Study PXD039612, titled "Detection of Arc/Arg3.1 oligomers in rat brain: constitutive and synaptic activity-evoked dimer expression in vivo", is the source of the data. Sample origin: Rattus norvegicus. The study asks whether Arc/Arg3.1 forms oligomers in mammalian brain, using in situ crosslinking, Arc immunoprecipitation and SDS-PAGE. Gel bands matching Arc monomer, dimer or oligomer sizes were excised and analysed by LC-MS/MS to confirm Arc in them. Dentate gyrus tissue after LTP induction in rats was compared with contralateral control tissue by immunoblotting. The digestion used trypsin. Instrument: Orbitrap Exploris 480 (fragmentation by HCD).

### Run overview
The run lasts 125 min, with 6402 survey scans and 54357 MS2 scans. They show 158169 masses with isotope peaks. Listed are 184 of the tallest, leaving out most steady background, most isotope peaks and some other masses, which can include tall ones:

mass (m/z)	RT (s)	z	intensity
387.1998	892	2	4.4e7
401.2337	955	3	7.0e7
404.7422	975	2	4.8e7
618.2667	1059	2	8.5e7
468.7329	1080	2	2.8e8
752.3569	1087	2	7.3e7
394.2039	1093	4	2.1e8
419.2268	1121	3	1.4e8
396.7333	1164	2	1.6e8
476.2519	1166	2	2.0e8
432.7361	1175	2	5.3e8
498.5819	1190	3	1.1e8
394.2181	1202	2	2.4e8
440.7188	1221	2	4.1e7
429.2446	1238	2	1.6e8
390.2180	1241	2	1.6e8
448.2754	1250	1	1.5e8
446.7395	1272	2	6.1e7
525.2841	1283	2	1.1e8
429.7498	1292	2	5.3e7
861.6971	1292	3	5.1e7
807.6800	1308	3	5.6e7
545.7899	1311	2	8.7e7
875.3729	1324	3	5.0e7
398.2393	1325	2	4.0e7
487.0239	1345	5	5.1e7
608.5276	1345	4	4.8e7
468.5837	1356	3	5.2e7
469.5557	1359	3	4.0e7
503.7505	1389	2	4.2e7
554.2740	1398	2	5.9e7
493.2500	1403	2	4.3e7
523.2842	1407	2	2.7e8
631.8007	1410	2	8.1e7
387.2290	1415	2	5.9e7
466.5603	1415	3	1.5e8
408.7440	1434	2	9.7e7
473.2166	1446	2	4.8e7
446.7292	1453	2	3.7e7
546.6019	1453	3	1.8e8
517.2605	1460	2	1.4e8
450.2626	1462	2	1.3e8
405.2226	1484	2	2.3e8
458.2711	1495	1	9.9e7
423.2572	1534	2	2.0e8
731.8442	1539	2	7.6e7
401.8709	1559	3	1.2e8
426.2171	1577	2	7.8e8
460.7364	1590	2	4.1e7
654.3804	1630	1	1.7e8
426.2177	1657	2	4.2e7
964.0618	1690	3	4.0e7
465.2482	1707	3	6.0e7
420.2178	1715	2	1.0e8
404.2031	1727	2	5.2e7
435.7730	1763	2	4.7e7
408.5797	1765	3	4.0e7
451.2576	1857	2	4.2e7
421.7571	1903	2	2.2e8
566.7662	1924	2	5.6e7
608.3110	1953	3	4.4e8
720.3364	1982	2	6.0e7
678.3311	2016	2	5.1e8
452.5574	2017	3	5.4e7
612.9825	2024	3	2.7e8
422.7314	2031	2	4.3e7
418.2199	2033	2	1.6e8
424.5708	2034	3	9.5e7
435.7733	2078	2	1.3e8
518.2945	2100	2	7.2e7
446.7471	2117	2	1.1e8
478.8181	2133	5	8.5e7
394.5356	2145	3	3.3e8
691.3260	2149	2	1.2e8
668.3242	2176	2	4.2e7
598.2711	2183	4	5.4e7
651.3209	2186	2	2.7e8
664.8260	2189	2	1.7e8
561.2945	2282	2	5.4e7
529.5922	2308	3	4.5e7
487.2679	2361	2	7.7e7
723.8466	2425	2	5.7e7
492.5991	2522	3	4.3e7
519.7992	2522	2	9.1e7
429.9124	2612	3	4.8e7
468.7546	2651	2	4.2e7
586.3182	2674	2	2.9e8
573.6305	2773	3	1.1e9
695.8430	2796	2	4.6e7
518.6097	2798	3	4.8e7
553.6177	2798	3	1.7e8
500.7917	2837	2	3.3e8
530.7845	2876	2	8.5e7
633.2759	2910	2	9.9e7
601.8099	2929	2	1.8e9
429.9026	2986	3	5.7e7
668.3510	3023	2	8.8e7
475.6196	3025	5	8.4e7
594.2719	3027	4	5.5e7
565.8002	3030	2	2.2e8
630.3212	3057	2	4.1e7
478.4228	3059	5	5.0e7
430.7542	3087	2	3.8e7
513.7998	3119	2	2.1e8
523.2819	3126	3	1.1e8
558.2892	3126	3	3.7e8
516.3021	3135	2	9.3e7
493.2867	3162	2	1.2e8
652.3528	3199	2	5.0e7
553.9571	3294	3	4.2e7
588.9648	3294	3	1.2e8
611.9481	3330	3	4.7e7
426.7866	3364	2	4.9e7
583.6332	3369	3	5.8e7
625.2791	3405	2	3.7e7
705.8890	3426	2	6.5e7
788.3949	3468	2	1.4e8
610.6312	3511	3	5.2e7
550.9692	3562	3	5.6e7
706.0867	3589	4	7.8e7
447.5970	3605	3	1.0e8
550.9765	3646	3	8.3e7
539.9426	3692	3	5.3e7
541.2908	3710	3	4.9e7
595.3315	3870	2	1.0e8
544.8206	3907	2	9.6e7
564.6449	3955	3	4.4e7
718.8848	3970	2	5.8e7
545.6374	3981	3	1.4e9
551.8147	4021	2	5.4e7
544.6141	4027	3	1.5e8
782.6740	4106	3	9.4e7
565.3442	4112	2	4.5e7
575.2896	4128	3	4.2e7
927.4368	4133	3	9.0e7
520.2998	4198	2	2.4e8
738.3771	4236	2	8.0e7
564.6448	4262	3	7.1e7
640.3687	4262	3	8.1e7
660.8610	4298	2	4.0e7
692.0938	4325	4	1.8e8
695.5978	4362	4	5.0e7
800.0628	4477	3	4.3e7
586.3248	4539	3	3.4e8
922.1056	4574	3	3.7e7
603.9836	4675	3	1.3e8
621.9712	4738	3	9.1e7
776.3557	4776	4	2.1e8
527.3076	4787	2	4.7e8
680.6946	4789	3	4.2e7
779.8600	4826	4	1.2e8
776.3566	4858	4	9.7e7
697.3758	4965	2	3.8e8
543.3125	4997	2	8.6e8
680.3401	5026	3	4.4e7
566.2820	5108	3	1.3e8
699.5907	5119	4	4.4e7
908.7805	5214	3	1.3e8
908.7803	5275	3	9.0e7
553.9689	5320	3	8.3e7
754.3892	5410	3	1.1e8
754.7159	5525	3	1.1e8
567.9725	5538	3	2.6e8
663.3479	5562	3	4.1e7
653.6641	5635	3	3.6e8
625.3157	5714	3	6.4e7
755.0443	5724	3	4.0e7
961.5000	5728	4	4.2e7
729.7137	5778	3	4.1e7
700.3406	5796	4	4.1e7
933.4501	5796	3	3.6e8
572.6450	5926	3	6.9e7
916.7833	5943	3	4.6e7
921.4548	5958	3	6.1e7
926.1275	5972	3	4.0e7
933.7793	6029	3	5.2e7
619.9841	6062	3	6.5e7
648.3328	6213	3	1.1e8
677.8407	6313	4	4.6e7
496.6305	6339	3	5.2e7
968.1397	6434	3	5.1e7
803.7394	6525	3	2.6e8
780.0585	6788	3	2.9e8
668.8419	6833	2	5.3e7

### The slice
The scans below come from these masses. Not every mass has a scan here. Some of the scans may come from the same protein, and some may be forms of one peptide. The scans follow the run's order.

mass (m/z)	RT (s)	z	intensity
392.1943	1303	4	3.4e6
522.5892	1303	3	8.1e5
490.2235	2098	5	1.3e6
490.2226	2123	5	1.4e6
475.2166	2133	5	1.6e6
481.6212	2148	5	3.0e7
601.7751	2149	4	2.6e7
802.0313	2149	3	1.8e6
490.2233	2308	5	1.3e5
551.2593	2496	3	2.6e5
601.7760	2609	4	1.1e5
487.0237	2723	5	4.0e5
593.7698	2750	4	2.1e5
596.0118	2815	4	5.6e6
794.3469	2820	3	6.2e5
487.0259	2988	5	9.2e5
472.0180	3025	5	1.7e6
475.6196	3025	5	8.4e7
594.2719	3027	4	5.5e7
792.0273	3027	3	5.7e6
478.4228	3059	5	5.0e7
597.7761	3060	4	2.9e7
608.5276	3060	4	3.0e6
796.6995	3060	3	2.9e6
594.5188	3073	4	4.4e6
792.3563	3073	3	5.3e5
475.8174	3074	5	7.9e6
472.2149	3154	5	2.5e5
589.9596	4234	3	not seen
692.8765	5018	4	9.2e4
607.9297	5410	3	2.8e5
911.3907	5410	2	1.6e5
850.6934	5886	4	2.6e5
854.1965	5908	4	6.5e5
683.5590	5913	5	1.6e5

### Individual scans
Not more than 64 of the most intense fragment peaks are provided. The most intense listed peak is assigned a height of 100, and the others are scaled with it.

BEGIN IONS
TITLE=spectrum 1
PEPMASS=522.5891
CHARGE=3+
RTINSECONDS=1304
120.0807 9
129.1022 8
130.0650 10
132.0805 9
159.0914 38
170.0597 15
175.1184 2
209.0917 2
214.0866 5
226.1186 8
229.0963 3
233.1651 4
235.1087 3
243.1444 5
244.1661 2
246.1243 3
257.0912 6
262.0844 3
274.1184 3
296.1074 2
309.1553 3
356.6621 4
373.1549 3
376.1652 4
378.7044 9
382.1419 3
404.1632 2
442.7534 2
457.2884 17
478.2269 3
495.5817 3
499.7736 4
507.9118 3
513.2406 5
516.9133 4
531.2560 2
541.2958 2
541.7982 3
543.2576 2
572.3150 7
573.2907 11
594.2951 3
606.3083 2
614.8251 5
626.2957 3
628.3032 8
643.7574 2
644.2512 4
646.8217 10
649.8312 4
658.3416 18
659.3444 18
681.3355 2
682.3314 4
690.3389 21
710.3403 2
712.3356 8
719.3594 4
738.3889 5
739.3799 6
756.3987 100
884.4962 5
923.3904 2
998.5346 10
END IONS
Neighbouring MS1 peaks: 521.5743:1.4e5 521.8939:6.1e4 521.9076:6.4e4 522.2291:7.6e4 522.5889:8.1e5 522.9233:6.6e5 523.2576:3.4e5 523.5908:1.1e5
Candidates:
1. WSFM(+15.99)NKPSDGRPK (almost certain)
Fragment matches: 756.40 -> y7, 159.09 -> imm W, 690.34 -> y12++, 659.34 -> y6, 658.34 -> y12-CH4SO++, 457.29 -> y4, 573.29 -> y10++, 998.53 -> y9, 646.82 -> y11++, 378.70 -> y7++, 120.08 -> imm F, 129.10 -> y1-H2O, 572.32 -> y5, 739.38 -> y7-NH3, 614.83 -> y11-CH4SO++, 513.24 -> int. PSDGR, 884.50 -> y8, 738.39 -> y7-H2O, 243.14 -> int. NK, 516.91 -> precursor-NH3+++, 499.77 -> y9++, 246.12 -> a2, 382.14 -> int. SFM(+15.99), 262.08 -> int. M(+15.99)N, 235.11 -> int. SF, 274.12 -> b2, 442.75 -> y8++, 681.34 -> y12-H2O++, 244.17 -> y2

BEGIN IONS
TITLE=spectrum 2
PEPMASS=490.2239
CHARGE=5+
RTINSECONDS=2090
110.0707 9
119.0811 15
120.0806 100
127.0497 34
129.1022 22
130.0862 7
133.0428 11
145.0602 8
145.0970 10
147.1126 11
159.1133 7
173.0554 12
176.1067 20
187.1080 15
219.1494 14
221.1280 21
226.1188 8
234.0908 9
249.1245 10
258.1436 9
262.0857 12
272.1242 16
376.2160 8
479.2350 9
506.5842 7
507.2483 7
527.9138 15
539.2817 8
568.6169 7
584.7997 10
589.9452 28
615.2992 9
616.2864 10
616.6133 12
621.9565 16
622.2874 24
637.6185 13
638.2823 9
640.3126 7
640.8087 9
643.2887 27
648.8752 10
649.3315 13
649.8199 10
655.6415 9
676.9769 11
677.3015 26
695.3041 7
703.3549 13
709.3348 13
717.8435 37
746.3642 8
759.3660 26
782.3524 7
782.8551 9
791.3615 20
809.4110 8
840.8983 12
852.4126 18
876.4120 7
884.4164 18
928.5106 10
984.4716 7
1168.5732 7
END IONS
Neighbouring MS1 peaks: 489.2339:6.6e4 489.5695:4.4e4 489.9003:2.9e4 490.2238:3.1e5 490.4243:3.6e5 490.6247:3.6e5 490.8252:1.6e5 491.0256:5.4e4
Candidates:
1. GDVFTC(+57.02)SVM(+15.99)HEALHNH(+57.02)YTQK (less likely)
2. GDVFTC(+57.02)SVM(+15.99)HEALH(+57.02)NHYTQK (less likely)
The fragments leave the site open.
Fragment matches for the first candidate: 120.08 -> imm F, 717.84 -> y11++, 589.95 -> y14+++, 643.29 -> y15+++, 759.37 -> y12-CH4SO++, 129.10 -> y1-H2O, 221.13 -> int. FT-CO, 791.36 -> y12++, 884.42 -> y14++, 852.41 -> y14-CH4SO++, 272.12 -> b3, 187.11 -> int. SV, 527.91 -> y12+++, 709.33 -> y11-NH3++, 173.06 -> b2, 840.90 -> y13++, 262.09 -> int. TC(+57.02), 133.04 -> imm C(cam), 676.98 -> y16+++, 147.11 -> y1, 584.80 -> y9++, 249.12 -> int. FT, 640.81 -> y10-NH3++, 258.14 -> y2-NH3, 782.86 -> y12-NH3++, 234.09 -> int. TC(+57.02)-CO, 110.07 -> imm H, 539.28 -> y4, 145.06 -> a2, 376.22 -> y3, 159.11 -> int. SV-CO, 1168.57 -> y9, 984.47 -> y7, 130.09 -> y1-NH3, 640.31 -> y10-H2O++, 782.35 -> y12-H2O++

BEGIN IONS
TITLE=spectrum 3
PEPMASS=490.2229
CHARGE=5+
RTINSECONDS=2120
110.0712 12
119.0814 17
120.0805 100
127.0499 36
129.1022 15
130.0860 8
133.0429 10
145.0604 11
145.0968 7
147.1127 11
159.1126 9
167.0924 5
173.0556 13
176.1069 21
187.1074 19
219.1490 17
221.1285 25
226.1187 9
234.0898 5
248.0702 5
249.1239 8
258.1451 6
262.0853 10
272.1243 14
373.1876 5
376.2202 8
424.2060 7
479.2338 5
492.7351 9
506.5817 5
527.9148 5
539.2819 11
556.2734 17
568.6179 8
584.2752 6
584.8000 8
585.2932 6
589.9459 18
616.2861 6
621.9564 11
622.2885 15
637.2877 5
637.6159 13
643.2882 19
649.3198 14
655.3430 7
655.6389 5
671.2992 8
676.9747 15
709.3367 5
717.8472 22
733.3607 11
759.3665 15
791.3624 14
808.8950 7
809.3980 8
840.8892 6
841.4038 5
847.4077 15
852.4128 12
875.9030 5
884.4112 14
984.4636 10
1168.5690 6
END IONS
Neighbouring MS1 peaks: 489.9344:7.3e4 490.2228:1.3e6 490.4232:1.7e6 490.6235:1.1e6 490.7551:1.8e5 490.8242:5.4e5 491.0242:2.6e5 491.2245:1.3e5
Candidates:
1. GDVFTC(+57.02)SVM(+15.99)HEALHNH(+57.02)YTQK (more likely than not)
Fragment matches: 120.08 -> imm F, 221.13 -> int. FT-CO, 717.85 -> y11++, 187.11 -> int. SV, 643.29 -> y15+++, 589.95 -> y14+++, 759.37 -> y12-CH4SO++, 129.10 -> y1-H2O, 676.97 -> y16+++, 847.41 -> y6, 272.12 -> b3, 884.41 -> y14++, 791.36 -> y12++, 649.32 -> y10++, 173.06 -> b2, 110.07 -> imm H, 852.41 -> y14-CH4SO++, 147.11 -> y1, 733.36 -> y5, 145.06 -> a2, 539.28 -> y4, 133.04 -> imm C(cam), 262.09 -> int. TC(+57.02), 984.46 -> y7, 159.11 -> int. SV-CO, 492.74 -> y7++, 809.40 -> y13-CH4SO++ isotope, 584.80 -> y9++, 249.12 -> int. FT, 130.09 -> y1-NH3, 376.22 -> y3, 808.90 -> y13-CH4SO++, 424.21 -> y6++, 840.89 -> y13++, 1168.57 -> y9, 258.15 -> y2-NH3, 234.09 -> int. TC(+57.02)-CO, 709.34 -> y11-NH3++, 527.91 -> y12+++, 248.07 -> int. C(+57.02)S, 875.90 -> y14-NH3++

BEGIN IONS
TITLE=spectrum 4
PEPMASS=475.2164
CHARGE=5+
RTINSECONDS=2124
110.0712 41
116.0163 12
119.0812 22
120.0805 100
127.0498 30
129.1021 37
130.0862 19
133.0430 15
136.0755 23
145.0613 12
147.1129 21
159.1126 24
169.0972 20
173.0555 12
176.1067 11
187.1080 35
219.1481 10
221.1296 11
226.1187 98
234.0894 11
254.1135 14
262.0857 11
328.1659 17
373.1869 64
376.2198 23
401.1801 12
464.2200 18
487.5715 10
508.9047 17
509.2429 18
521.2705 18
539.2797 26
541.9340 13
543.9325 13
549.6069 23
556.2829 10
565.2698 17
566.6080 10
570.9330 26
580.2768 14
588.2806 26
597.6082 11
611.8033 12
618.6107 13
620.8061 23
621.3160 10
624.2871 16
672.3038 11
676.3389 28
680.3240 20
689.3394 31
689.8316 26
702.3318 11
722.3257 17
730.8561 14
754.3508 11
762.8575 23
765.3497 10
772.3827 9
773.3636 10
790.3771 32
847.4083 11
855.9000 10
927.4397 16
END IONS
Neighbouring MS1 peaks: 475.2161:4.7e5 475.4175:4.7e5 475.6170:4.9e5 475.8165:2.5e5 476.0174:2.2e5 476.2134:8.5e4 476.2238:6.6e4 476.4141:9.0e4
Candidates:
1. GD(-18.01)VFTC(+57.02)SVM(+15.99)HEALHNHYTQK (less likely)
2. GDVFT(-18.01)C(+57.02)SVM(+15.99)HEALHNHYTQK (less likely)
The fragments leave the site open.
Fragment matches for the first candidate: 120.08 -> imm F, 226.12 -> y5+++, 373.19 -> a4, 110.07 -> imm H, 129.10 -> y1-H2O, 187.11 -> int. SV, 790.38 -> y6, 689.34 -> y11++, 127.05 -> a2, 676.34 -> y5, 539.28 -> y4, 570.93 -> y14+++, 159.11 -> int. SV-CO, 620.81 -> y10++, 136.08 -> imm Y, 376.22 -> y3, 762.86 -> y12++, 147.11 -> y1, 169.10 -> int. SV-H2O, 680.32 -> y11-H2O++, 130.09 -> y1-NH3, 509.24 -> y12+++ isotope, 464.22 -> y7++, 521.27 -> y4-H2O, 508.90 -> y12+++, 624.29 -> y15+++, 927.44 -> y7, 133.04 -> imm C(cam), 254.11 -> b3, 730.86 -> y12-CH4SO++, 541.93 -> y13+++, 611.80 -> y10-H2O++, 401.18 -> b4, 754.35 -> y12-NH3++, 234.09 -> int. TC(+57.02)-CO, 262.09 -> int. TC(+57.02), 556.28 -> y9++, 855.90 -> y14++, 773.36 -> y6-NH3, 772.38 -> y6-H2O

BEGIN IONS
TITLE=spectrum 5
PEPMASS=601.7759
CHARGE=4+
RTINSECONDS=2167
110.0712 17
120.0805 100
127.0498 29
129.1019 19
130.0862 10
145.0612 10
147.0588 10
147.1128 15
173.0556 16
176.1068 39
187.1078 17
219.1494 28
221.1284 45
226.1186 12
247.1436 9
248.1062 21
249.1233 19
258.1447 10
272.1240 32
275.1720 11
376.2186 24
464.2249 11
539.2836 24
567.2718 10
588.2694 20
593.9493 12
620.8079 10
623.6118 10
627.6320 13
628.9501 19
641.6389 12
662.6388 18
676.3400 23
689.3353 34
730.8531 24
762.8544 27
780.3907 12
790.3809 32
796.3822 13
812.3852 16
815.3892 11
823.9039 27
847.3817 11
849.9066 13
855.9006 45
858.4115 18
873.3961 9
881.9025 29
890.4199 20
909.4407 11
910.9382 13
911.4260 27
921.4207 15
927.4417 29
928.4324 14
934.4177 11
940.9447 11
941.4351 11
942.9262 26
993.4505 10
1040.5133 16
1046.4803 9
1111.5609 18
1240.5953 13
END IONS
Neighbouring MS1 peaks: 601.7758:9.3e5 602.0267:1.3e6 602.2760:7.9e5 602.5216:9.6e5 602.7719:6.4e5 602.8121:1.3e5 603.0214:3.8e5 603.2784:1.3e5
Candidates:
1. GDVFTC(+71.04)SVM(+15.99)HEALHNHYTQK (highly likely)
Fragment matches: 120.08 -> imm F, 221.13 -> int. FT-CO, 855.90 -> y14++, 689.34 -> y11++, 272.12 -> b3, 790.38 -> y6, 927.44 -> y7, 219.15 -> int. VF-CO, 823.90 -> y14-CH4SO++, 762.85 -> y12++, 942.93 -> y15++, 539.28 -> y4, 376.22 -> y3, 730.85 -> y12-CH4SO++, 676.34 -> y5, 628.95 -> y15+++, 129.10 -> y1-H2O, 249.12 -> int. FT, 1111.56 -> y9, 662.64 -> y16+++, 187.11 -> int. SV, 110.07 -> imm H, 173.06 -> b2, 812.39 -> y13++, 147.11 -> y1, 1240.60 -> y10, 780.39 -> y13-CH4SO++, 226.12 -> y5+++, 275.17 -> y2, 934.42 -> y15-NH3++, 847.38 -> y14-NH3++, 464.22 -> y7++, 909.44 -> y7-H2O, 258.14 -> y2-NH3, 993.45 -> y16++, 130.09 -> y1-NH3, 145.06 -> a2, 620.81 -> y10++, 247.14 -> int. VF

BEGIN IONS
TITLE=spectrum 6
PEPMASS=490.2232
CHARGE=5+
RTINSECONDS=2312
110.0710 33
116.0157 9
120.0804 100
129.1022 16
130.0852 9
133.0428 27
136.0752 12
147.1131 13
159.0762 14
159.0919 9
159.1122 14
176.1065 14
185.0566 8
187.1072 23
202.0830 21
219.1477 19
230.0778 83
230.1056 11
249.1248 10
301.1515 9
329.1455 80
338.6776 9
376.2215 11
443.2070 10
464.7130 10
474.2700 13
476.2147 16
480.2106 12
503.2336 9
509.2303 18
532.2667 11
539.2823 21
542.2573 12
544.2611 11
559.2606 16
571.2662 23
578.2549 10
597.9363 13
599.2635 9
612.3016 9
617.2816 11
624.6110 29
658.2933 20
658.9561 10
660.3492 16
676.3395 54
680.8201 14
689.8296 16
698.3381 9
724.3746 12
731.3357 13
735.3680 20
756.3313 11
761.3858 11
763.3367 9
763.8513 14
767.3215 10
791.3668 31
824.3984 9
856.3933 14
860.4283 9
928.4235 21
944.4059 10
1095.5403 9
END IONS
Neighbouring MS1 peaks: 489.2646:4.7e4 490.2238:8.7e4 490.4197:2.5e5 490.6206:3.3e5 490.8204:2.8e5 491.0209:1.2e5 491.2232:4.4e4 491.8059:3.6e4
Candidates:
1. (+57.02)-GDVFTC(+57.02)SVM(+15.99)HEALHNHYTQK (less likely)
Fragment matches: 120.08 -> imm F, 230.08 -> b2, 329.15 -> b3, 676.34 -> y5, 110.07 -> imm H, 133.04 -> imm C(cam), 187.11 -> int. SV, 202.08 -> a2, 539.28 -> y4, 476.21 -> b4, 129.10 -> y1-H2O, 680.82 -> y11-NH3++, 159.11 -> int. SV-CO, 147.11 -> y1, 136.08 -> imm Y, 376.22 -> y3, 249.12 -> int. FT, 338.68 -> y5++, 130.09 -> y1-NH3, 301.15 -> a3, 612.30 -> y10-NH3++

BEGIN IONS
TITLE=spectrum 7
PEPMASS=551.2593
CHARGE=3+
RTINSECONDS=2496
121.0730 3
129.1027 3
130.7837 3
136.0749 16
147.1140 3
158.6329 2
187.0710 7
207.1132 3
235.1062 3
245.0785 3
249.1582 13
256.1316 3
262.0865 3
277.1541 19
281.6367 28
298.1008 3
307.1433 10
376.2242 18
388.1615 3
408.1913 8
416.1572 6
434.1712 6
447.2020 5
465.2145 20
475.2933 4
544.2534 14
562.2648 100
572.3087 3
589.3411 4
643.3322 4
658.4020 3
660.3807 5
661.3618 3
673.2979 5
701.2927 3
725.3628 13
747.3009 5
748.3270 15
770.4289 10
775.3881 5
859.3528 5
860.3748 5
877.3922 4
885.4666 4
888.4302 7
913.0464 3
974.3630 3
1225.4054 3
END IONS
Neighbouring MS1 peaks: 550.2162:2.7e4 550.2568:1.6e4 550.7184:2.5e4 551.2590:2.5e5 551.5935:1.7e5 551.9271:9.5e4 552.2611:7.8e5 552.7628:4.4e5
Candidates:
1. YLVVNADEGEPGTC(+57.02)K (almost certain)
Fragment matches: 562.26 -> y5, 281.64 -> y5++, 465.21 -> y4, 277.15 -> b2, 376.22 -> b3, 136.07 -> imm Y, 748.33 -> y7, 544.25 -> y5-H2O, 249.16 -> a2, 307.14 -> y2, 408.19 -> y3, 187.07 -> int. AD, 416.16 -> int. PGTC(+57.02), 447.20 -> y4-H2O, 660.38 -> b6, 775.39 -> b7, 859.35 -> y8-H2O, 673.30 -> y6-H2O, 589.34 -> b5, 475.29 -> b4, 245.08 -> int. DE, 147.11 -> y1, 572.31 -> b5-NH3, 262.09 -> int. TC(+57.02), 256.13 -> int. PGT, 129.10 -> y1-H2O

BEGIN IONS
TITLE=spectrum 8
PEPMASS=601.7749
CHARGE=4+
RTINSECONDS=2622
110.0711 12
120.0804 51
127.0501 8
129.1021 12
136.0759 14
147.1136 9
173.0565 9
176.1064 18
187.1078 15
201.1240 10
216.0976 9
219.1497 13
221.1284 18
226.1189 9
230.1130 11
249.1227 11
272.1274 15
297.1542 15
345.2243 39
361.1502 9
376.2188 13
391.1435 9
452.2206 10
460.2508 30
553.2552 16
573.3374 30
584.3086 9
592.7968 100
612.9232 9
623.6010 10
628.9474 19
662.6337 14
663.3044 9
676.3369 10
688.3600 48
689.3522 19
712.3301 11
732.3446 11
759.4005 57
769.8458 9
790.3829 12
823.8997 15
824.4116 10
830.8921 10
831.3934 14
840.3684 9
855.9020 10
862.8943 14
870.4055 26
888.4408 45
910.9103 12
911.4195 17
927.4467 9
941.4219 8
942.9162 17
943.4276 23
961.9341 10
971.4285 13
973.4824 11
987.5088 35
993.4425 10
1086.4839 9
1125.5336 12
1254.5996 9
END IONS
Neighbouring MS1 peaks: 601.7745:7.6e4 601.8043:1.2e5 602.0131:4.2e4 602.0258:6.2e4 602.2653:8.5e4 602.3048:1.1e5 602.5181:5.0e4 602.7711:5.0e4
Same precursor as scan 5, but 8 min later. A modification may sit on another residue here, which would move the fragments between the two sites. Shared peaks include that scan's y5, y5+++, y6, y7, y15++, y15+++, y16++ and y16+++.
Candidates:
1. GDVFTC(+57.02)SVM(+15.99)HE(+14.02)ALHNHYTQK (more likely than not)
Fragment matches: 120.08 -> imm F, 628.95 -> y15+++, 942.92 -> y15++, 272.13 -> b3, 662.63 -> y16+++, 136.08 -> imm Y, 376.22 -> y3, 110.07 -> imm H, 790.38 -> y6, 129.10 -> y1-H2O, 993.44 -> y16++, 676.34 -> y5, 1254.60 -> y10, 226.12 -> y5+++, 927.45 -> y7, 147.11 -> y1, 173.06 -> b2

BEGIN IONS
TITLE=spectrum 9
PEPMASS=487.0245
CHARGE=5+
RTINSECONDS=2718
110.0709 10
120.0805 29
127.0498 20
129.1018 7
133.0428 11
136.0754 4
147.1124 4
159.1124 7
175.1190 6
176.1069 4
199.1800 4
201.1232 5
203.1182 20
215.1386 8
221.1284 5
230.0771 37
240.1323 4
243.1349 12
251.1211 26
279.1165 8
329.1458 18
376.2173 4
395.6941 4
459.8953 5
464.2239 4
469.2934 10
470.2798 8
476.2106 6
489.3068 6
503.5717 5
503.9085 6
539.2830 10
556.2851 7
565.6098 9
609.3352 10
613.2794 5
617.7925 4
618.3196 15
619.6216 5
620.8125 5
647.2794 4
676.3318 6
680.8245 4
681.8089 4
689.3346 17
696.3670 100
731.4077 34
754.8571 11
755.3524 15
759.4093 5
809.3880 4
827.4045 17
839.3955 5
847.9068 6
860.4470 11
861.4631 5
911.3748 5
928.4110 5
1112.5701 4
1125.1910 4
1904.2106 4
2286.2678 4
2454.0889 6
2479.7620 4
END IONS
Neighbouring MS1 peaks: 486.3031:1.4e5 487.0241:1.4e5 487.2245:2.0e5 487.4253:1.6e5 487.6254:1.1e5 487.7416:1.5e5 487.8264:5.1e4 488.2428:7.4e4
Relative to scan 5, the neutral mass is about 27.01 Da heavier. Shared peaks include that scan's y1, y3, y4, y5, y7++, y10++ and y11++.
Candidates:
1. (+57.02)-GDVFTC(+57.02)SVMHEALHNHYTQK (about even)
2. GD(+57.02)VFTC(+57.02)SVMHEALHNHYTQK (less likely)
The fragments leave the site open.
Fragment matches for the first candidate: 230.08 -> b2, 120.08 -> imm F, 329.15 -> b3, 689.33 -> y11++, 755.35 -> y12++ isotope, 133.04 -> imm C(cam), 754.86 -> y12++, 110.07 -> imm H, 539.28 -> y4, 565.61 -> y14+++, 556.29 -> y9++, 129.10 -> y1-H2O, 503.91 -> y12+++ isotope, 676.33 -> y5, 847.91 -> y14++, 476.21 -> b4, 503.57 -> y12+++, 620.81 -> y10++, 839.40 -> y14-NH3++, 459.90 -> y11+++, 147.11 -> y1, 680.82 -> y11-NH3++, 376.22 -> y3, 136.08 -> imm Y, 464.22 -> y7++, 395.69 -> y6++

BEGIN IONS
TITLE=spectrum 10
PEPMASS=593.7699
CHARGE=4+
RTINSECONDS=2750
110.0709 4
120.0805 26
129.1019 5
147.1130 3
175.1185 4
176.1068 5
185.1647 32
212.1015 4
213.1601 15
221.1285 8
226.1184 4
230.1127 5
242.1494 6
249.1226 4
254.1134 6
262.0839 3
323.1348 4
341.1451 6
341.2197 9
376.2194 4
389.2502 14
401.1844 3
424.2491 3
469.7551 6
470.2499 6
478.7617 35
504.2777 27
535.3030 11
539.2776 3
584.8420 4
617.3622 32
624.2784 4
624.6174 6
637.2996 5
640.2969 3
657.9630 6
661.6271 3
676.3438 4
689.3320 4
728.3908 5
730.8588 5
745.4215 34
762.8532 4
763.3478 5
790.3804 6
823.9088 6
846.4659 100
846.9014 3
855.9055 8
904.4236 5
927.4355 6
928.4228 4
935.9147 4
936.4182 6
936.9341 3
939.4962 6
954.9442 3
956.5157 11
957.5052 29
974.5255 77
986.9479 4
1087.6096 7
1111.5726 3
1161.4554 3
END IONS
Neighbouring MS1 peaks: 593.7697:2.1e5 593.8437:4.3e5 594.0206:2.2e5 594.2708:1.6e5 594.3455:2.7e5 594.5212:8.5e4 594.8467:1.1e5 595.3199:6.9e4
Compared with scan 5, this peptide measures about 32.02 Da lighter. The peaks in common include that scan's y5, y5+++, y6, y7, y9, y11++, y12++ and y14++.
Candidates:
1. GD(-18.01)VFTC(+57.02)SVM(+15.99)HEALHNHYTQK (more likely than not)
2. GDVFT(-18.01)C(+57.02)SVM(+15.99)HEALHNHYTQK (less likely)
The fragments leave the site open.
Fragment matches for the first candidate: 120.08 -> imm F, 855.91 -> y14++, 823.91 -> y14-CH4SO++, 927.44 -> y7, 657.96 -> y16+++, 936.42 -> y15++ isotope, 254.11 -> b3, 624.62 -> y15+++ isotope, 790.38 -> y6, 129.10 -> y1-H2O, 763.35 -> y12++ isotope, 730.86 -> y12-CH4SO++, 226.12 -> y5+++, 624.28 -> y15+++, 376.22 -> y3, 689.33 -> y11++, 762.85 -> y12++, 935.91 -> y15++, 110.07 -> imm H, 676.34 -> y5, 147.11 -> y1, 1111.57 -> y9, 539.28 -> y4, 401.18 -> b4, 846.90 -> y14-H2O++

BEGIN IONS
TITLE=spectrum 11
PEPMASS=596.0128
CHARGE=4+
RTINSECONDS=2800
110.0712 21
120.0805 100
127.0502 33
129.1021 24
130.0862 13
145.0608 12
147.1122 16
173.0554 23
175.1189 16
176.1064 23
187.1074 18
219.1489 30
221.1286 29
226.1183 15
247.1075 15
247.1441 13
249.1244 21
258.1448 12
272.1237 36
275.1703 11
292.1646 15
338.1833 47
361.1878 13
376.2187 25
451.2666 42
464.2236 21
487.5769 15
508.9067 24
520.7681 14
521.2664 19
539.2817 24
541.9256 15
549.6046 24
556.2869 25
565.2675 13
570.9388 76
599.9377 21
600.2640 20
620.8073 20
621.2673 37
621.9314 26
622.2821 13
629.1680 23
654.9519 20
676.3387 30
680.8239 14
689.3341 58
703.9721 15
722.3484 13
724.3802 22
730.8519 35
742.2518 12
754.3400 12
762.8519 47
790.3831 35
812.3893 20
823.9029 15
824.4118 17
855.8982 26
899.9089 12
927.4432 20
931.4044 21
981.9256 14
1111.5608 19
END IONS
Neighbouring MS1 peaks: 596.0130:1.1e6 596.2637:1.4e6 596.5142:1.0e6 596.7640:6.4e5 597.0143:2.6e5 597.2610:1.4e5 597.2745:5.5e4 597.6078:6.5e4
Compared with scan 5, this peptide measures about 23.05 Da lighter. The peaks in common include that scan's y7, y7++, y9, y10++, y11++, y12++, y13++ and y14++. Shifted by that mass, divided by the ion's charge: scan 5's y15++ to 931.40, y15+++ to 621.27, y16++ to 981.93, y16+++ to 654.95.
Candidates:
1. GDVFTC(+47.98)SVM(+15.99)HEALHNHYTQK (highly likely)
Fragment matches: 120.08 -> imm F, 570.94 -> y14+++, 689.33 -> y11++, 762.85 -> y12++, 621.27 -> y15+++, 272.12 -> b3, 790.38 -> y6, 730.85 -> y12-CH4SO++, 676.34 -> y5, 219.15 -> int. VF-CO, 221.13 -> int. FT-CO, 855.90 -> y14++, 556.29 -> y9++, 376.22 -> y3, 508.91 -> y12+++, 129.10 -> y1-H2O, 539.28 -> y4, 173.06 -> b2, 110.07 -> imm H, 931.40 -> y15++, 249.12 -> int. FT, 464.22 -> y7++, 927.44 -> y7, 654.95 -> y16+++, 620.81 -> y10++, 812.39 -> y13++, 1111.56 -> y9, 521.27 -> y4-H2O, 187.11 -> int. SV, 824.41 -> y14-CH4SO++ isotope, 147.11 -> y1, 541.93 -> y13+++, 226.12 -> y5+++, 823.90 -> y14-CH4SO++, 703.97 -> y17+++, 680.82 -> y11-NH3++, 981.93 -> y16++, 520.77 -> y8++, 247.14 -> int. VF, 130.09 -> y1-NH3, 754.34 -> y12-NH3++, 258.14 -> y2-NH3, 145.06 -> a2, 275.17 -> y2

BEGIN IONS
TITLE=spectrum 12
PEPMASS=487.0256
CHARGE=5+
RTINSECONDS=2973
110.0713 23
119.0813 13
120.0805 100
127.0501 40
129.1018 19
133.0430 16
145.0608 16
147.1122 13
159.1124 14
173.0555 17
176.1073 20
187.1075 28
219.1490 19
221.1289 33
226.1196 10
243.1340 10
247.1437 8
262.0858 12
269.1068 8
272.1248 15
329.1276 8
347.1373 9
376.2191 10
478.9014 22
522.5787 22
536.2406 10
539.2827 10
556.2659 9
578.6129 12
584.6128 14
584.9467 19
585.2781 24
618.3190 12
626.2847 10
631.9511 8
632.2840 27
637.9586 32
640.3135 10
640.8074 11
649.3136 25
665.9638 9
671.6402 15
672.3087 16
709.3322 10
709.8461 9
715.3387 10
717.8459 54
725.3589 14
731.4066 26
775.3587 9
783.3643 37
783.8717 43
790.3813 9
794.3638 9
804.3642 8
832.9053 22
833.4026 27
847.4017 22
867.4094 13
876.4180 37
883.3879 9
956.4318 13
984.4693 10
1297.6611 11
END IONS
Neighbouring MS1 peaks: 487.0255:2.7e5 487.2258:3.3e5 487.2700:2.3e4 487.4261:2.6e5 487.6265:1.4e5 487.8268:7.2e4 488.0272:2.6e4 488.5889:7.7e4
Candidates:
1. GDVFTC(+57.02)SVMHEALHNH(+57.02)YTQK (about even)
2. GDVFTC(+57.02)SVMHEALH(+57.02)NHYTQK (less likely)
The fragments leave the site open.
Fragment matches for the first candidate: 120.08 -> imm F, 717.85 -> y11++, 783.87 -> y12++ isotope, 783.36 -> y12++, 876.42 -> y14++, 637.96 -> y15+++, 187.11 -> int. SV, 833.40 -> y13++ isotope, 649.31 -> y10++, 585.28 -> y14+++ 2nd isotope, 110.07 -> imm H, 847.40 -> y6, 522.58 -> y12+++, 478.90 -> y11+++, 832.91 -> y13++, 219.15 -> int. VF-CO, 129.10 -> y1-H2O, 584.95 -> y14+++ isotope, 173.06 -> b2, 133.04 -> imm C(cam), 145.06 -> a2, 272.12 -> b3, 671.64 -> y16+++, 584.61 -> y14+++, 159.11 -> int. SV-CO, 867.41 -> y14-H2O++, 147.11 -> y1, 956.43 -> y15++, 262.09 -> int. TC(+57.02), 640.81 -> y10-NH3++, 376.22 -> y3, 539.28 -> y4, 640.31 -> y10-H2O++, 709.33 -> y11-NH3++, 984.47 -> y7, 347.14 -> int. C(+57.02)SV, 329.13 -> int. C(+57.02)SV-H2O, 247.14 -> int. VF, 269.11 -> int. MH

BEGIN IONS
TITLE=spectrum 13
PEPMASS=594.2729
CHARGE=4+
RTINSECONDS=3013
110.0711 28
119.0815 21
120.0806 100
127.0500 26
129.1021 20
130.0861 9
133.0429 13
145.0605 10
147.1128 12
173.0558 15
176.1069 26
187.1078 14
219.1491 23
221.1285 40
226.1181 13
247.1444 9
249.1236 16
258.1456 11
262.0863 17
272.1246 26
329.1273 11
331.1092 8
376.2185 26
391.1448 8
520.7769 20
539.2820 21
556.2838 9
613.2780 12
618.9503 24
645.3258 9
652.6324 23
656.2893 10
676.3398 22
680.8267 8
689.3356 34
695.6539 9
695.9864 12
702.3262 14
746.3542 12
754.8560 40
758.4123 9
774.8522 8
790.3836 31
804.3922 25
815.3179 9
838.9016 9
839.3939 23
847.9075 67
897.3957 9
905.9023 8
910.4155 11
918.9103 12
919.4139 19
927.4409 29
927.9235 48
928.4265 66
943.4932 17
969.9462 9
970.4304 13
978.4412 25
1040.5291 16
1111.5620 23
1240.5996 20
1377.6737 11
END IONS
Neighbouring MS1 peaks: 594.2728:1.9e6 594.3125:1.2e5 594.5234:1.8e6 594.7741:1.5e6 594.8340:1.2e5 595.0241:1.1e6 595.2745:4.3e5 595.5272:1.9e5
Against scan 11, the neutral mass is about 6.96 Da lighter. Shared peaks include scan 11's y4, y5, y5+++, y6, y7, y9, y9++ and y11++. Moved by the same mass, divided by the ion's charge: that scan's y15++ to 927.92, y15+++ to 618.95, y16++ to 978.44, y16+++ to 652.63.
Candidates:
1. GDVFTC(+57.02)SVMHEALHNHYTQK (almost certain)
Fragment matches: 120.08 -> imm F, 847.91 -> y14++, 928.43 -> y15++ isotope, 927.92 -> y15++, 221.13 -> int. FT-CO, 754.86 -> y12++, 689.34 -> y11++, 790.38 -> y6, 927.44 -> y7, 110.07 -> imm H, 272.12 -> b3, 376.22 -> y3, 978.44 -> y16++, 804.39 -> y13++, 618.95 -> y15+++, 652.63 -> y16+++, 219.15 -> int. VF-CO, 1111.56 -> y9, 839.39 -> y14-NH3++, 676.34 -> y5, 539.28 -> y4, 1240.60 -> y10, 129.10 -> y1-H2O, 919.41 -> y15-NH3++, 262.09 -> int. TC(+57.02), 249.12 -> int. FT, 1040.53 -> y8, 173.06 -> b2, 187.11 -> int. SV, 226.12 -> y5+++, 133.04 -> imm C(cam), 918.91 -> y15-H2O++, 147.11 -> y1, 1377.67 -> y11, 910.42 -> y7-NH3, 258.15 -> y2-NH3, 145.06 -> a2, 556.28 -> y9++, 130.09 -> y1-NH3, 247.14 -> int. VF, 838.90 -> y14-H2O++, 680.83 -> y11-NH3++

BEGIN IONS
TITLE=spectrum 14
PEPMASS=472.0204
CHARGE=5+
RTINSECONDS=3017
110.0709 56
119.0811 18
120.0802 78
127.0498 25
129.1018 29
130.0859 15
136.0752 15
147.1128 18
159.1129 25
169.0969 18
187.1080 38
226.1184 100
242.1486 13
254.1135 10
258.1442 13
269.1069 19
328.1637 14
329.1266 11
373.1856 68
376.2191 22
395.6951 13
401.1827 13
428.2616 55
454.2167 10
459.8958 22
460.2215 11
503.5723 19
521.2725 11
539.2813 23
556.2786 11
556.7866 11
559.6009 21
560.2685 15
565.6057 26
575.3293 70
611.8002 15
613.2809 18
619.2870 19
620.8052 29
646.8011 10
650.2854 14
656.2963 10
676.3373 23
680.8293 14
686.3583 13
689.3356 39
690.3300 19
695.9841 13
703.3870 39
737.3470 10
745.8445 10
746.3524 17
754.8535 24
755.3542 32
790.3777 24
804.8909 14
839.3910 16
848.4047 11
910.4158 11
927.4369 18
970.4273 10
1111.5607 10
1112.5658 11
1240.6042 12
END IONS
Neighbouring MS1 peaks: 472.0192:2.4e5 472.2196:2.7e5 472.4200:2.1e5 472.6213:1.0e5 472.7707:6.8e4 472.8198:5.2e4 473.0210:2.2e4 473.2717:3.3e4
Relative to scan 13, this peptide measures about 18.00 Da lighter. The peaks in common include scan 13's y5+++, y6, y7, y9, y9++, y10, y11++ and y12++.
Candidates:
1. GD(-18.01)VFTC(+57.02)SVMHEALHNHYTQK (more likely than not)
2. GDVFT(-18.01)C(+57.02)SVMHEALHNHYTQK (less likely)
3. GDVFTC(+57.02)S(-18.01)VMHEALHNHYTQK (less likely)
The fragments leave the site open.
Fragment matches for the first candidate: 226.12 -> y5+++, 120.08 -> imm F, 373.19 -> a4, 110.07 -> imm H, 689.34 -> y11++, 187.11 -> int. SV, 755.35 -> y12++ isotope, 129.10 -> y1-H2O, 620.81 -> y10++, 565.61 -> y14+++, 127.05 -> a2, 159.11 -> int. SV-CO, 790.38 -> y6, 754.85 -> y12++, 676.34 -> y5, 539.28 -> y4, 376.22 -> y3, 459.90 -> y11+++, 269.11 -> int. MH, 503.57 -> y12+++, 147.11 -> y1, 927.44 -> y7, 169.10 -> int. SV-H2O, 746.35 -> y12-H2O++ isotope, 839.39 -> y14-NH3++, 130.09 -> y1-NH3, 611.80 -> y10-H2O++, 136.08 -> imm Y, 680.83 -> y11-NH3++, 395.70 -> y6++, 401.18 -> b4, 258.14 -> y2-NH3, 1240.60 -> y10, 1112.57 -> y9 isotope, 910.42 -> y7-NH3, 556.28 -> y9++, 521.27 -> y4-H2O, 254.11 -> b3, 745.84 -> y12-H2O++, 1111.56 -> y9

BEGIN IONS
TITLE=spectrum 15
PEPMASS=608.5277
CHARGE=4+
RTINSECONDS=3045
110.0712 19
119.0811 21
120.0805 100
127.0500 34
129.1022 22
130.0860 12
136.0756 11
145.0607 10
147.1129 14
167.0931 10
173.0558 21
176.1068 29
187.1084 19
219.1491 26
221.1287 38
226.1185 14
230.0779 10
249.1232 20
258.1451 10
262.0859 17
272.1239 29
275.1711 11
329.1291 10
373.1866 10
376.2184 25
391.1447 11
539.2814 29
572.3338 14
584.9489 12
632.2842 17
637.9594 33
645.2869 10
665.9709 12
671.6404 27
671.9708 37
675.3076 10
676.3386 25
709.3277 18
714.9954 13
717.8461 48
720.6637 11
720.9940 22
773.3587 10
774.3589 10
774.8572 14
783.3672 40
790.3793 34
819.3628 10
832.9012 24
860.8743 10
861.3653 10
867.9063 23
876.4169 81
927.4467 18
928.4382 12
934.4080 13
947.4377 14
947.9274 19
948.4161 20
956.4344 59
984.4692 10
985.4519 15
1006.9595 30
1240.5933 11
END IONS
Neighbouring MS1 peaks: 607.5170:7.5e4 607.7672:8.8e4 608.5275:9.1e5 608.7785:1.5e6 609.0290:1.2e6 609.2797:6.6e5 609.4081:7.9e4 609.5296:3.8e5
Against scan 13, the neutral mass is about 57.02 Da heavier. Recurring here: scan 13's b3, y1, y3, y4, y5, y5+++, y6 and y7. Moved by the same mass, divided by the ion's charge: scan 13's y11++ to 717.85, y12++ to 783.37, y13++ to 832.90, y14++ to 876.42, y15++ to 956.43.
Candidates:
1. GDVFTC(+57.02)SVMH(+57.02)EALHNHYTQK (about even)
2. GDVFTC(+57.02)SVMHEALH(+57.02)NHYTQK (less likely)
3. GDVFTC(+57.02)SVMHE(+57.02)ALHNHYTQK (less likely)
The fragments leave the site open.
Fragment matches for the first candidate: 120.08 -> imm F, 876.42 -> y14++, 956.43 -> y15++, 717.85 -> y11++, 783.37 -> y12++, 221.13 -> int. FT-CO, 671.97 -> y16+++ isotope, 790.38 -> y6, 637.96 -> y15+++, 1006.96 -> y16++, 272.12 -> b3, 539.28 -> y4, 671.64 -> y16+++, 676.34 -> y5, 376.22 -> y3, 832.90 -> y13++, 867.91 -> y14-NH3++, 129.10 -> y1-H2O, 720.99 -> y17+++ isotope, 173.06 -> b2, 249.12 -> int. FT, 110.07 -> imm H, 947.93 -> y15-NH3++, 187.11 -> int. SV, 709.33 -> y11-NH3++, 927.45 -> y7, 262.09 -> int. TC(+57.02), 226.12 -> y5+++, 147.11 -> y1, 774.86 -> y12-NH3++, 130.09 -> y1-NH3, 136.08 -> imm Y, 275.17 -> y2, 720.66 -> y17+++, 145.06 -> a2, 774.36 -> y12-H2O++, 773.36 -> y6-NH3, 258.15 -> y2-NH3

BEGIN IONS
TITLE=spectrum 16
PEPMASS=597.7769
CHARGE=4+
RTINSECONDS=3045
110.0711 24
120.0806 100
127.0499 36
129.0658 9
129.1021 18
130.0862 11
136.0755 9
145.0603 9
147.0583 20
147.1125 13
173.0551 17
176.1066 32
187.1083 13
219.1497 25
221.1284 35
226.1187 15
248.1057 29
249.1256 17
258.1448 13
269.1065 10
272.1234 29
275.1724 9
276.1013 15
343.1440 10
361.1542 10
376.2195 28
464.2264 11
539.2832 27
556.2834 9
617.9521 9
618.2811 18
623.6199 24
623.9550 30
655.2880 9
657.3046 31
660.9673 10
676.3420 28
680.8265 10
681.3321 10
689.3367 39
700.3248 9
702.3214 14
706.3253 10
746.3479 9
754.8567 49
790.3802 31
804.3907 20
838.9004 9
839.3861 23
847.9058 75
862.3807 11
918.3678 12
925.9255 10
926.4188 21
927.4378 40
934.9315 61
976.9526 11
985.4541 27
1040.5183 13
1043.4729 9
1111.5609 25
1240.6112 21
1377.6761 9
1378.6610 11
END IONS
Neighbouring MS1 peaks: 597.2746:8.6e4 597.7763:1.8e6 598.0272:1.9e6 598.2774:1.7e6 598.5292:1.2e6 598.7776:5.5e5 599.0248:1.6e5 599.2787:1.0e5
Relative to scan 13, the neutral mass is about 14.02 Da heavier. Shared peaks include that scan's y9, y9++, y10, y11, y11++, y12++, y13++ and y14++. Moved by the same mass, divided by the ion's charge: scan 13's y15++ to 934.93, y15+++ to 623.62, y16++ to 985.45, y16+++ to 657.30.
Candidates:
1. GDVFTC(+71.04)SVMHEALHNHYTQK (highly likely)
Fragment matches: 120.08 -> imm F, 847.91 -> y14++, 934.93 -> y15++, 754.86 -> y12++, 927.44 -> y7, 689.34 -> y11++, 221.13 -> int. FT-CO, 657.30 -> y16+++, 790.38 -> y6, 623.96 -> y15+++ isotope, 248.11 -> int. TC(+71.04)-CO, 272.12 -> b3, 676.34 -> y5, 376.22 -> y3, 985.45 -> y16++, 539.28 -> y4, 1111.56 -> y9, 110.07 -> imm H, 623.62 -> y15+++, 839.39 -> y14-NH3++, 926.42 -> y15-NH3++, 1240.61 -> y10, 804.39 -> y13++, 129.10 -> y1-H2O, 249.13 -> int. FT, 173.06 -> b2, 276.10 -> int. TC(+71.04), 226.12 -> y5+++, 147.11 -> y1, 1040.52 -> y8, 187.11 -> int. SV, 258.14 -> y2-NH3, 464.23 -> y7++, 976.95 -> y16-NH3++, 130.09 -> y1-NH3, 862.38 -> b8-H2O, 681.33 -> y11-NH3++ isotope, 343.14 -> int. C(+71.04)SV-H2O, 706.33 -> y17+++, 925.93 -> y15-H2O++, 361.15 -> int. C(+71.04)SV, 680.83 -> y11-NH3++, 269.11 -> int. MH, 556.28 -> y9++, 145.06 -> a2, 136.08 -> imm Y, 275.17 -> y2, 746.35 -> y12-NH3++, 838.90 -> y14-H2O++, 1377.68 -> y11

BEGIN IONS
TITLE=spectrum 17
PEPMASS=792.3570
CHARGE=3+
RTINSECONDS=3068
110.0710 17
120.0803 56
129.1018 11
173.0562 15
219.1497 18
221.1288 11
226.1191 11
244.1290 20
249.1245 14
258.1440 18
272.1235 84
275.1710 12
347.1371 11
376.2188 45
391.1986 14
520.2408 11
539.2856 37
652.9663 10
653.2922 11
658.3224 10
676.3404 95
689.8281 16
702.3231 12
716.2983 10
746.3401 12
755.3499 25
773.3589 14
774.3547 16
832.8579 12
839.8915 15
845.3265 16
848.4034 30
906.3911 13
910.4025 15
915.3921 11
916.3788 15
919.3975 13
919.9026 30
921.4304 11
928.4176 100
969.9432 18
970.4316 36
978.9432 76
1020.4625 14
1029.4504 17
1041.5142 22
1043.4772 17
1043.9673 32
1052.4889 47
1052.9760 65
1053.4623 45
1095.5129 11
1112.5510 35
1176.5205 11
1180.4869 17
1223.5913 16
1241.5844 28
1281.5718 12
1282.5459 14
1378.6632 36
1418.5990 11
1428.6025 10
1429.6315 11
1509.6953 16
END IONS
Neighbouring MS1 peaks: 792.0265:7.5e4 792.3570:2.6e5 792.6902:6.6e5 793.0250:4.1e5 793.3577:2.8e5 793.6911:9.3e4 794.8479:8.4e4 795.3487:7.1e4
Relative to scan 13, the neutral mass is about 0.99 Da heavier. Shared peaks include that scan's b2, b3, y3, y4 and y5. Shifted by that mass: that scan's y7 to 928.42, y8 to 1041.51, y9 to 1112.55, y10 to 1241.58, y11 to 1378.66.
Candidates:
1. GDVFTC(+57.02)SVMHEALHN(+0.98)HYTQK (highly likely)
Fragment matches: 928.42 -> y7, 676.34 -> y5, 272.12 -> b3, 978.94 -> y16++, 120.08 -> imm F, 1052.49 -> y17++, 376.22 -> y3, 539.29 -> y4, 1378.66 -> y11, 970.43 -> y16-NH3++, 1112.55 -> y9, 1043.97 -> y17-NH3++, 848.40 -> y14++, 919.90 -> y15-NH3++, 1241.58 -> y10, 755.35 -> y12++, 1041.51 -> y8, 244.13 -> a3, 969.94 -> y16-H2O++, 258.14 -> y2-NH3, 1043.48 -> y17-H2O++, 110.07 -> imm H, 1509.70 -> y12, 689.83 -> y11++, 774.35 -> y6-NH3, 1223.59 -> y10-H2O, 173.06 -> b2, 910.40 -> y7-H2O, 839.89 -> y14-NH3++, 249.12 -> int. FT, 773.36 -> y6-H2O, 919.40 -> y15-H2O++, 275.17 -> y2, 746.34 -> y12-H2O++, 129.10 -> y1-H2O, 1429.63 -> b13-H2O, 221.13 -> int. FT-CO, 520.24 -> b5, 1095.51 -> y9-NH3, 347.14 -> int. C(+57.02)SV, 658.32 -> y5-H2O

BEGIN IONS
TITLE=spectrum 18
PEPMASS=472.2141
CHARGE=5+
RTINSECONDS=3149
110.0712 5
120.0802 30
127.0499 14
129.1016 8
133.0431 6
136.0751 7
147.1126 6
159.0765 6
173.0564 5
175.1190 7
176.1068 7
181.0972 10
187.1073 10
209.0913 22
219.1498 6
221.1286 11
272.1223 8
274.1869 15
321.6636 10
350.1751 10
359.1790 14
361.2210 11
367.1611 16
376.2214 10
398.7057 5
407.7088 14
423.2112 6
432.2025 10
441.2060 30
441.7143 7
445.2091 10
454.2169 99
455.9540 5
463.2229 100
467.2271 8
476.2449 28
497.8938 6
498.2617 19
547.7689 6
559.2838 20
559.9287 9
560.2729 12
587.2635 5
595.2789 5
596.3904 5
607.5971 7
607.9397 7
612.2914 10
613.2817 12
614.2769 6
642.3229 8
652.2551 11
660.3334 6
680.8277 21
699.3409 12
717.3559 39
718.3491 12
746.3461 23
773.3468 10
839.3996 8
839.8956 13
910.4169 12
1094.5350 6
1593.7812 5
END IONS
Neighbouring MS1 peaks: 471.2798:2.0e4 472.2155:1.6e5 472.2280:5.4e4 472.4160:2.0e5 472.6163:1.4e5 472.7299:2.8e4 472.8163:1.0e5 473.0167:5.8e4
Relative to scan 13, this peptide measures about 17.03 Da lighter. The peaks in common include that scan's b2, b3, y1 and y3. Moved by the same mass, divided by the ion's charge: scan 13's y6 to 773.35, y7 to 910.42, y9 to 1094.54, y9++ to 547.77, y11++ to 680.83.
Candidates:
1. GDVFTC(+57.02)SVMHEALHN(-17.03)HYTQK (more likely than not)
2. GDVFTC(+57.02)SVMHEALHNHYTQ(-17.03)K (less likely)
The fragments leave the site open.
Fragment matches for the first candidate: 454.22 -> y11+++, 120.08 -> imm F, 746.35 -> y12++, 680.83 -> y11++, 839.90 -> y14++ isotope, 613.28 -> y15+++, 910.42 -> y7, 612.29 -> y10++, 376.22 -> y3, 773.35 -> y6, 559.93 -> y14+++, 839.40 -> y14++, 272.12 -> b3, 129.10 -> y1-H2O, 136.08 -> imm Y, 133.04 -> imm C(cam), 1094.54 -> y9, 497.89 -> y12+++, 547.77 -> y9++, 147.11 -> y1, 110.07 -> imm H, 173.06 -> b2

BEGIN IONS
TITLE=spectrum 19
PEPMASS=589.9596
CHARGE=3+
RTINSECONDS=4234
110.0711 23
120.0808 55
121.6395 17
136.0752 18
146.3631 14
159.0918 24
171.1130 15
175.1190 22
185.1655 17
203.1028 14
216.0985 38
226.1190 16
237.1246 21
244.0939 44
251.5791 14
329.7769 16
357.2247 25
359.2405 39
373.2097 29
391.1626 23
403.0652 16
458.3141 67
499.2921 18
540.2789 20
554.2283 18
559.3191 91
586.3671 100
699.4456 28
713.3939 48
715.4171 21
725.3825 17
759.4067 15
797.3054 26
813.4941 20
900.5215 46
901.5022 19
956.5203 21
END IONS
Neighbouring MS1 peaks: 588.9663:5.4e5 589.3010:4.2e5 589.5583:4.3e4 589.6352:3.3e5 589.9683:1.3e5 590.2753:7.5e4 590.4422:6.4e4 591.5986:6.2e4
Candidates:
1. (+57.02)-GEFYNEASNLQVAIR (more likely than not)
2. GE(+57.02)FYNEASNLQVAIR (less likely)
The fragments leave the site open.
Fragment matches for the first candidate: 586.37 -> y5, 458.31 -> y4, 120.08 -> imm F, 900.52 -> y8, 244.09 -> b2, 359.24 -> y3, 216.10 -> a2, 699.45 -> y6, 797.31 -> b6, 391.16 -> b3, 175.12 -> y1, 813.49 -> y7, 554.23 -> b4, 136.08 -> imm Y, 171.11 -> int. VA

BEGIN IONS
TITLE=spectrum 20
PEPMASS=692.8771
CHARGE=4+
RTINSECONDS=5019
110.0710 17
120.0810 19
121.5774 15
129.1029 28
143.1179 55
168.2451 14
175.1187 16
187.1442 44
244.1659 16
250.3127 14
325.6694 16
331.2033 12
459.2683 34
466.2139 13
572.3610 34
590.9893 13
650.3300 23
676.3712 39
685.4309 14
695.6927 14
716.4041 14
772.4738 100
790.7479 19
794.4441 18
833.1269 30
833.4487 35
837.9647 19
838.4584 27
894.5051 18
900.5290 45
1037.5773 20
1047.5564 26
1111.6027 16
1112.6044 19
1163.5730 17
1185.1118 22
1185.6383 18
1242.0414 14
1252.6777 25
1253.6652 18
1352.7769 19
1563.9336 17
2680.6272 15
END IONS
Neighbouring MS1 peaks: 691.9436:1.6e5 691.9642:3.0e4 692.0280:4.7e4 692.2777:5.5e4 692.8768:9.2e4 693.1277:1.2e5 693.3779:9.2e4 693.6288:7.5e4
Candidates: no confident match

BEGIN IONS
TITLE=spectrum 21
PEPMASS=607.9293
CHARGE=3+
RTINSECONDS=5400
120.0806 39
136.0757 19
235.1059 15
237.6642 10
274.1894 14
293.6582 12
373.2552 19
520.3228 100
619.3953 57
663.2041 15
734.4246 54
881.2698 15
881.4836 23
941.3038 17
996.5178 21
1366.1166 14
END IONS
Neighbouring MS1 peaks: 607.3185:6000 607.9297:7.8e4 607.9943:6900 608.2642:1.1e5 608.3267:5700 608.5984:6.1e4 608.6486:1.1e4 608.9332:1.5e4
Candidates:
1. NAC(+57.02)DSDYDFDVFVVR (almost certain)
Fragment matches: 520.32 -> y4, 619.40 -> y5, 734.42 -> y6, 120.08 -> imm F, 881.48 -> y7, 996.52 -> y8, 373.26 -> y3, 136.08 -> imm Y, 941.30 -> b8, 663.20 -> b6, 274.19 -> y2

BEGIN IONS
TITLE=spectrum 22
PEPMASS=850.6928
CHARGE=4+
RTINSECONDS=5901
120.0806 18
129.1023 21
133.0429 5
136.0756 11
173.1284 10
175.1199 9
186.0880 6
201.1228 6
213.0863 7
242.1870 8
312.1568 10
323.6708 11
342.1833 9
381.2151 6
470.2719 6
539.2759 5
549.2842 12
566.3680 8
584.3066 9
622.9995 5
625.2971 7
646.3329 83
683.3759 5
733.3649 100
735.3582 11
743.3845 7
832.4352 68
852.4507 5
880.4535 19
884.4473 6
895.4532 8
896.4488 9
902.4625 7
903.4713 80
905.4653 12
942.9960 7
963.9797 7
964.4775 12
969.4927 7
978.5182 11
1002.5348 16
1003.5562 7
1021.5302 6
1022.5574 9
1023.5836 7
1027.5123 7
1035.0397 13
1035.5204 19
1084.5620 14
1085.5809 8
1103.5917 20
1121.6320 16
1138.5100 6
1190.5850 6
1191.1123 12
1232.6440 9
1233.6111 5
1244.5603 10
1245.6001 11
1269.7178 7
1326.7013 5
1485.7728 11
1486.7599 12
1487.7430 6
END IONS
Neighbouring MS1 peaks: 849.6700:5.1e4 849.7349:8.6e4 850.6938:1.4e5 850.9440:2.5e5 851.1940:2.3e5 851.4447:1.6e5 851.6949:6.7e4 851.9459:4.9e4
Candidates:
1. LKPPFPADVGVFGC(+57.02)PTTVANVETVAVSPTIC(+57.02)R (highly likely)
Fragment matches: 733.36 -> y6, 646.33 -> y5, 903.47 -> y8, 832.44 -> y7, 1103.59 -> y10, 120.08 -> imm F, 1002.53 -> y9, 1121.63 -> b11, 1084.56 -> b21++, 1035.04 -> b20++, 1191.11 -> b23-NH3++, 549.28 -> y4, 323.67 -> y5++, 1485.77 -> b14, 173.13 -> int. TV-CO, 584.31 -> int. PTTVAN, 175.12 -> y1, 1232.64 -> y11, 342.18 -> int. PPF, 1022.56 -> b10, 1085.58 -> y10-H2O, 242.19 -> b2, 625.30 -> int. PPFPAD, 969.49 -> b19-NH3++, 743.38 -> b14++, 186.09 -> int. AN, 201.12 -> int. TV, 1190.59 -> b23-H2O++, 884.45 -> b17-NH3++, 133.04 -> imm C(cam)

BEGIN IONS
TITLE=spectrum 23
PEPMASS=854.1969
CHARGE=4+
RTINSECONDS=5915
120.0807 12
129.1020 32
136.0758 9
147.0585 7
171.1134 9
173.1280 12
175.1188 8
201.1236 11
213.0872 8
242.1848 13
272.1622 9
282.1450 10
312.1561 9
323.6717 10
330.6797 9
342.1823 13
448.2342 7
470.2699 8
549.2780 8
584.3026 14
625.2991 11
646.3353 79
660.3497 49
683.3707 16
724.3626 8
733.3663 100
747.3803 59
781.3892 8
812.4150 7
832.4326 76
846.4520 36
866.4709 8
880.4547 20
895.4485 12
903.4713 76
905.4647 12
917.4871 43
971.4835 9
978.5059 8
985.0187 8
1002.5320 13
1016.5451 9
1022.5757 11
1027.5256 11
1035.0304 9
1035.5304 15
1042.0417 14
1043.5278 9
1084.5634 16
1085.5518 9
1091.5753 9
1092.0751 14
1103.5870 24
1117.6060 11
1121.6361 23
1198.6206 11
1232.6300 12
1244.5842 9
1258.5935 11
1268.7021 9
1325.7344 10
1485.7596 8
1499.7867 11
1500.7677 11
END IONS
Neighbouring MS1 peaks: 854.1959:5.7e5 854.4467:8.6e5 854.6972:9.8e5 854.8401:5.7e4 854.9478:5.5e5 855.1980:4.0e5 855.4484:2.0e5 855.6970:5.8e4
Relative to scan 22, the neutral mass is about 14.02 Da heavier. Recurring here: scan 22's y5, y5++, y6, y7, y8, y9, y10 and y11. Moved by the same mass, divided by the ion's charge: scan 22's b14 to 1499.79, b20++ to 1042.04, b21++ to 1091.58.
Candidates:
1. LKPPFPADVGVFGC(+71.04)PTTVANVETVAVSPTIC(+57.02)R (highly likely)
Fragment matches: 733.37 -> y6, 646.34 -> y5, 832.43 -> y7, 903.47 -> y8, 1103.59 -> y10, 1121.64 -> b11, 1042.04 -> b20++, 1092.08 -> b21++ isotope, 584.30 -> int. PTTVAN, 242.18 -> b2, 1002.53 -> y9, 342.18 -> int. PPF, 120.08 -> imm F, 173.13 -> int. TV-CO, 1232.63 -> y11, 625.30 -> int. PPFPAD, 1022.58 -> b10, 1499.79 -> b14, 201.12 -> int. TV, 1325.73 -> b13, 323.67 -> y5++, 1268.70 -> b12, 171.11 -> int. VA, 1091.58 -> b21++, 272.16 -> int. TVA, 549.28 -> y4, 175.12 -> y1, 866.47 -> b8, 985.02 -> b19++, 448.23 -> y3

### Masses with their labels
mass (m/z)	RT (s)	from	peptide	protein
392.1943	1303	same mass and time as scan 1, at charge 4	WSFM(+15.99)NKPSDGRPK	Ndufv1
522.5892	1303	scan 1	WSFM(+15.99)NKPSDGRPK	Ndufv1
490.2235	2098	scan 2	GDVFTC(+57.02)SVM(+15.99)HEALHNH(+57.02)YTQK (only a guess)	-
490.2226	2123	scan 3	GDVFTC(+57.02)SVM(+15.99)HEALHNH(+57.02)YTQK (uncertain)	-
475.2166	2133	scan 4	GD(-18.01)VFTC(+57.02)SVM(+15.99)HEALHNHYTQK (only a guess)	-
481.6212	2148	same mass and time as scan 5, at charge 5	GDVFTC(+71.04)SVM(+15.99)HEALHNHYTQK	-
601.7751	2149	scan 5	GDVFTC(+71.04)SVM(+15.99)HEALHNHYTQK	-
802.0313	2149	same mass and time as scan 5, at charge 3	GDVFTC(+71.04)SVM(+15.99)HEALHNHYTQK	-
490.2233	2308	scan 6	(+57.02)-GDVFTC(+57.02)SVM(+15.99)HEALHNHYTQK (only a guess)	-
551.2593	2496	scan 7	YLVVNADEGEPGTC(+57.02)K	Ndufv1
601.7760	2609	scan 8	GDVFTC(+57.02)SVM(+15.99)HE(+14.02)ALHNHYTQK (uncertain)	-
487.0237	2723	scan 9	(+57.02)-GDVFTC(+57.02)SVMHEALHNHYTQK (uncertain)	-
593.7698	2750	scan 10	GD(-18.01)VFTC(+57.02)SVM(+15.99)HEALHNHYTQK (uncertain)	-
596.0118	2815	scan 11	GDVFTC(+47.98)SVM(+15.99)HEALHNHYTQK	-
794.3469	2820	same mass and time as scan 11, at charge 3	GDVFTC(+47.98)SVM(+15.99)HEALHNHYTQK	-
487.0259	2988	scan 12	GDVFTC(+57.02)SVMHEALHNH(+57.02)YTQK (only a guess)	-
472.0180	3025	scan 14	GD(-18.01)VFTC(+57.02)SVMHEALHNHYTQK (site uncertain)	-
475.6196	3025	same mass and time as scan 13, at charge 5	GDVFTC(+57.02)SVMHEALHNHYTQK	-
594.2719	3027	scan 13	GDVFTC(+57.02)SVMHEALHNHYTQK	-
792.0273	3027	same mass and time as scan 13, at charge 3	GDVFTC(+57.02)SVMHEALHNHYTQK	-
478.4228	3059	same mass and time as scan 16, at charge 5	GDVFTC(+71.04)SVMHEALHNHYTQK	-
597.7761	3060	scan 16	GDVFTC(+71.04)SVMHEALHNHYTQK	-
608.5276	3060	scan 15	GDVFTC(+57.02)SVMH(+57.02)EALHNHYTQK (uncertain)	-
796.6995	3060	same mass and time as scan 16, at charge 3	GDVFTC(+71.04)SVMHEALHNHYTQK	-
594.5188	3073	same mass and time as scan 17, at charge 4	GDVFTC(+57.02)SVMHEALHN(+0.98)HYTQK	-
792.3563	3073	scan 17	GDVFTC(+57.02)SVMHEALHN(+0.98)HYTQK	-
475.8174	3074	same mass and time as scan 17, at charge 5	GDVFTC(+57.02)SVMHEALHN(+0.98)HYTQK	-
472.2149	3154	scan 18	GDVFTC(+57.02)SVMHEALHN(-17.03)HYTQK (uncertain)	-
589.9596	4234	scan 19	(+57.02)-GEFYNEASNLQVAIR (uncertain)	Ndufv1, if the peptide is right
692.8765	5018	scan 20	unassigned	-
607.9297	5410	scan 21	NAC(+57.02)DSDYDFDVFVVR	Ndufv1
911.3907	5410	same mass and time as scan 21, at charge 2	NAC(+57.02)DSDYDFDVFVVR	Ndufv1
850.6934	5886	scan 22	LKPPFPADVGVFGC(+57.02)PTTVANVETVAVSPTIC(+57.02)R	Ndufv1
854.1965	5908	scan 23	LKPPFPADVGVFGC(+71.04)PTTVANVETVAVSPTIC(+57.02)R	Ndufv1
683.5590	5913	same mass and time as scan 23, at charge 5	LKPPFPADVGVFGC(+71.04)PTTVANVETVAVSPTIC(+57.02)R	Ndufv1

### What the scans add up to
- Scans 1, 7, 21, 22 and 23: 4 peptides of NADH dehydrogenase [ubiquinone] flavoprotein 1, mitochondrial (Ndufv1, A0A8I6ALF5). These scans cover residues 99-126, 185-199 and 225-256 of its 464 residues. Scan 19 may belong here too.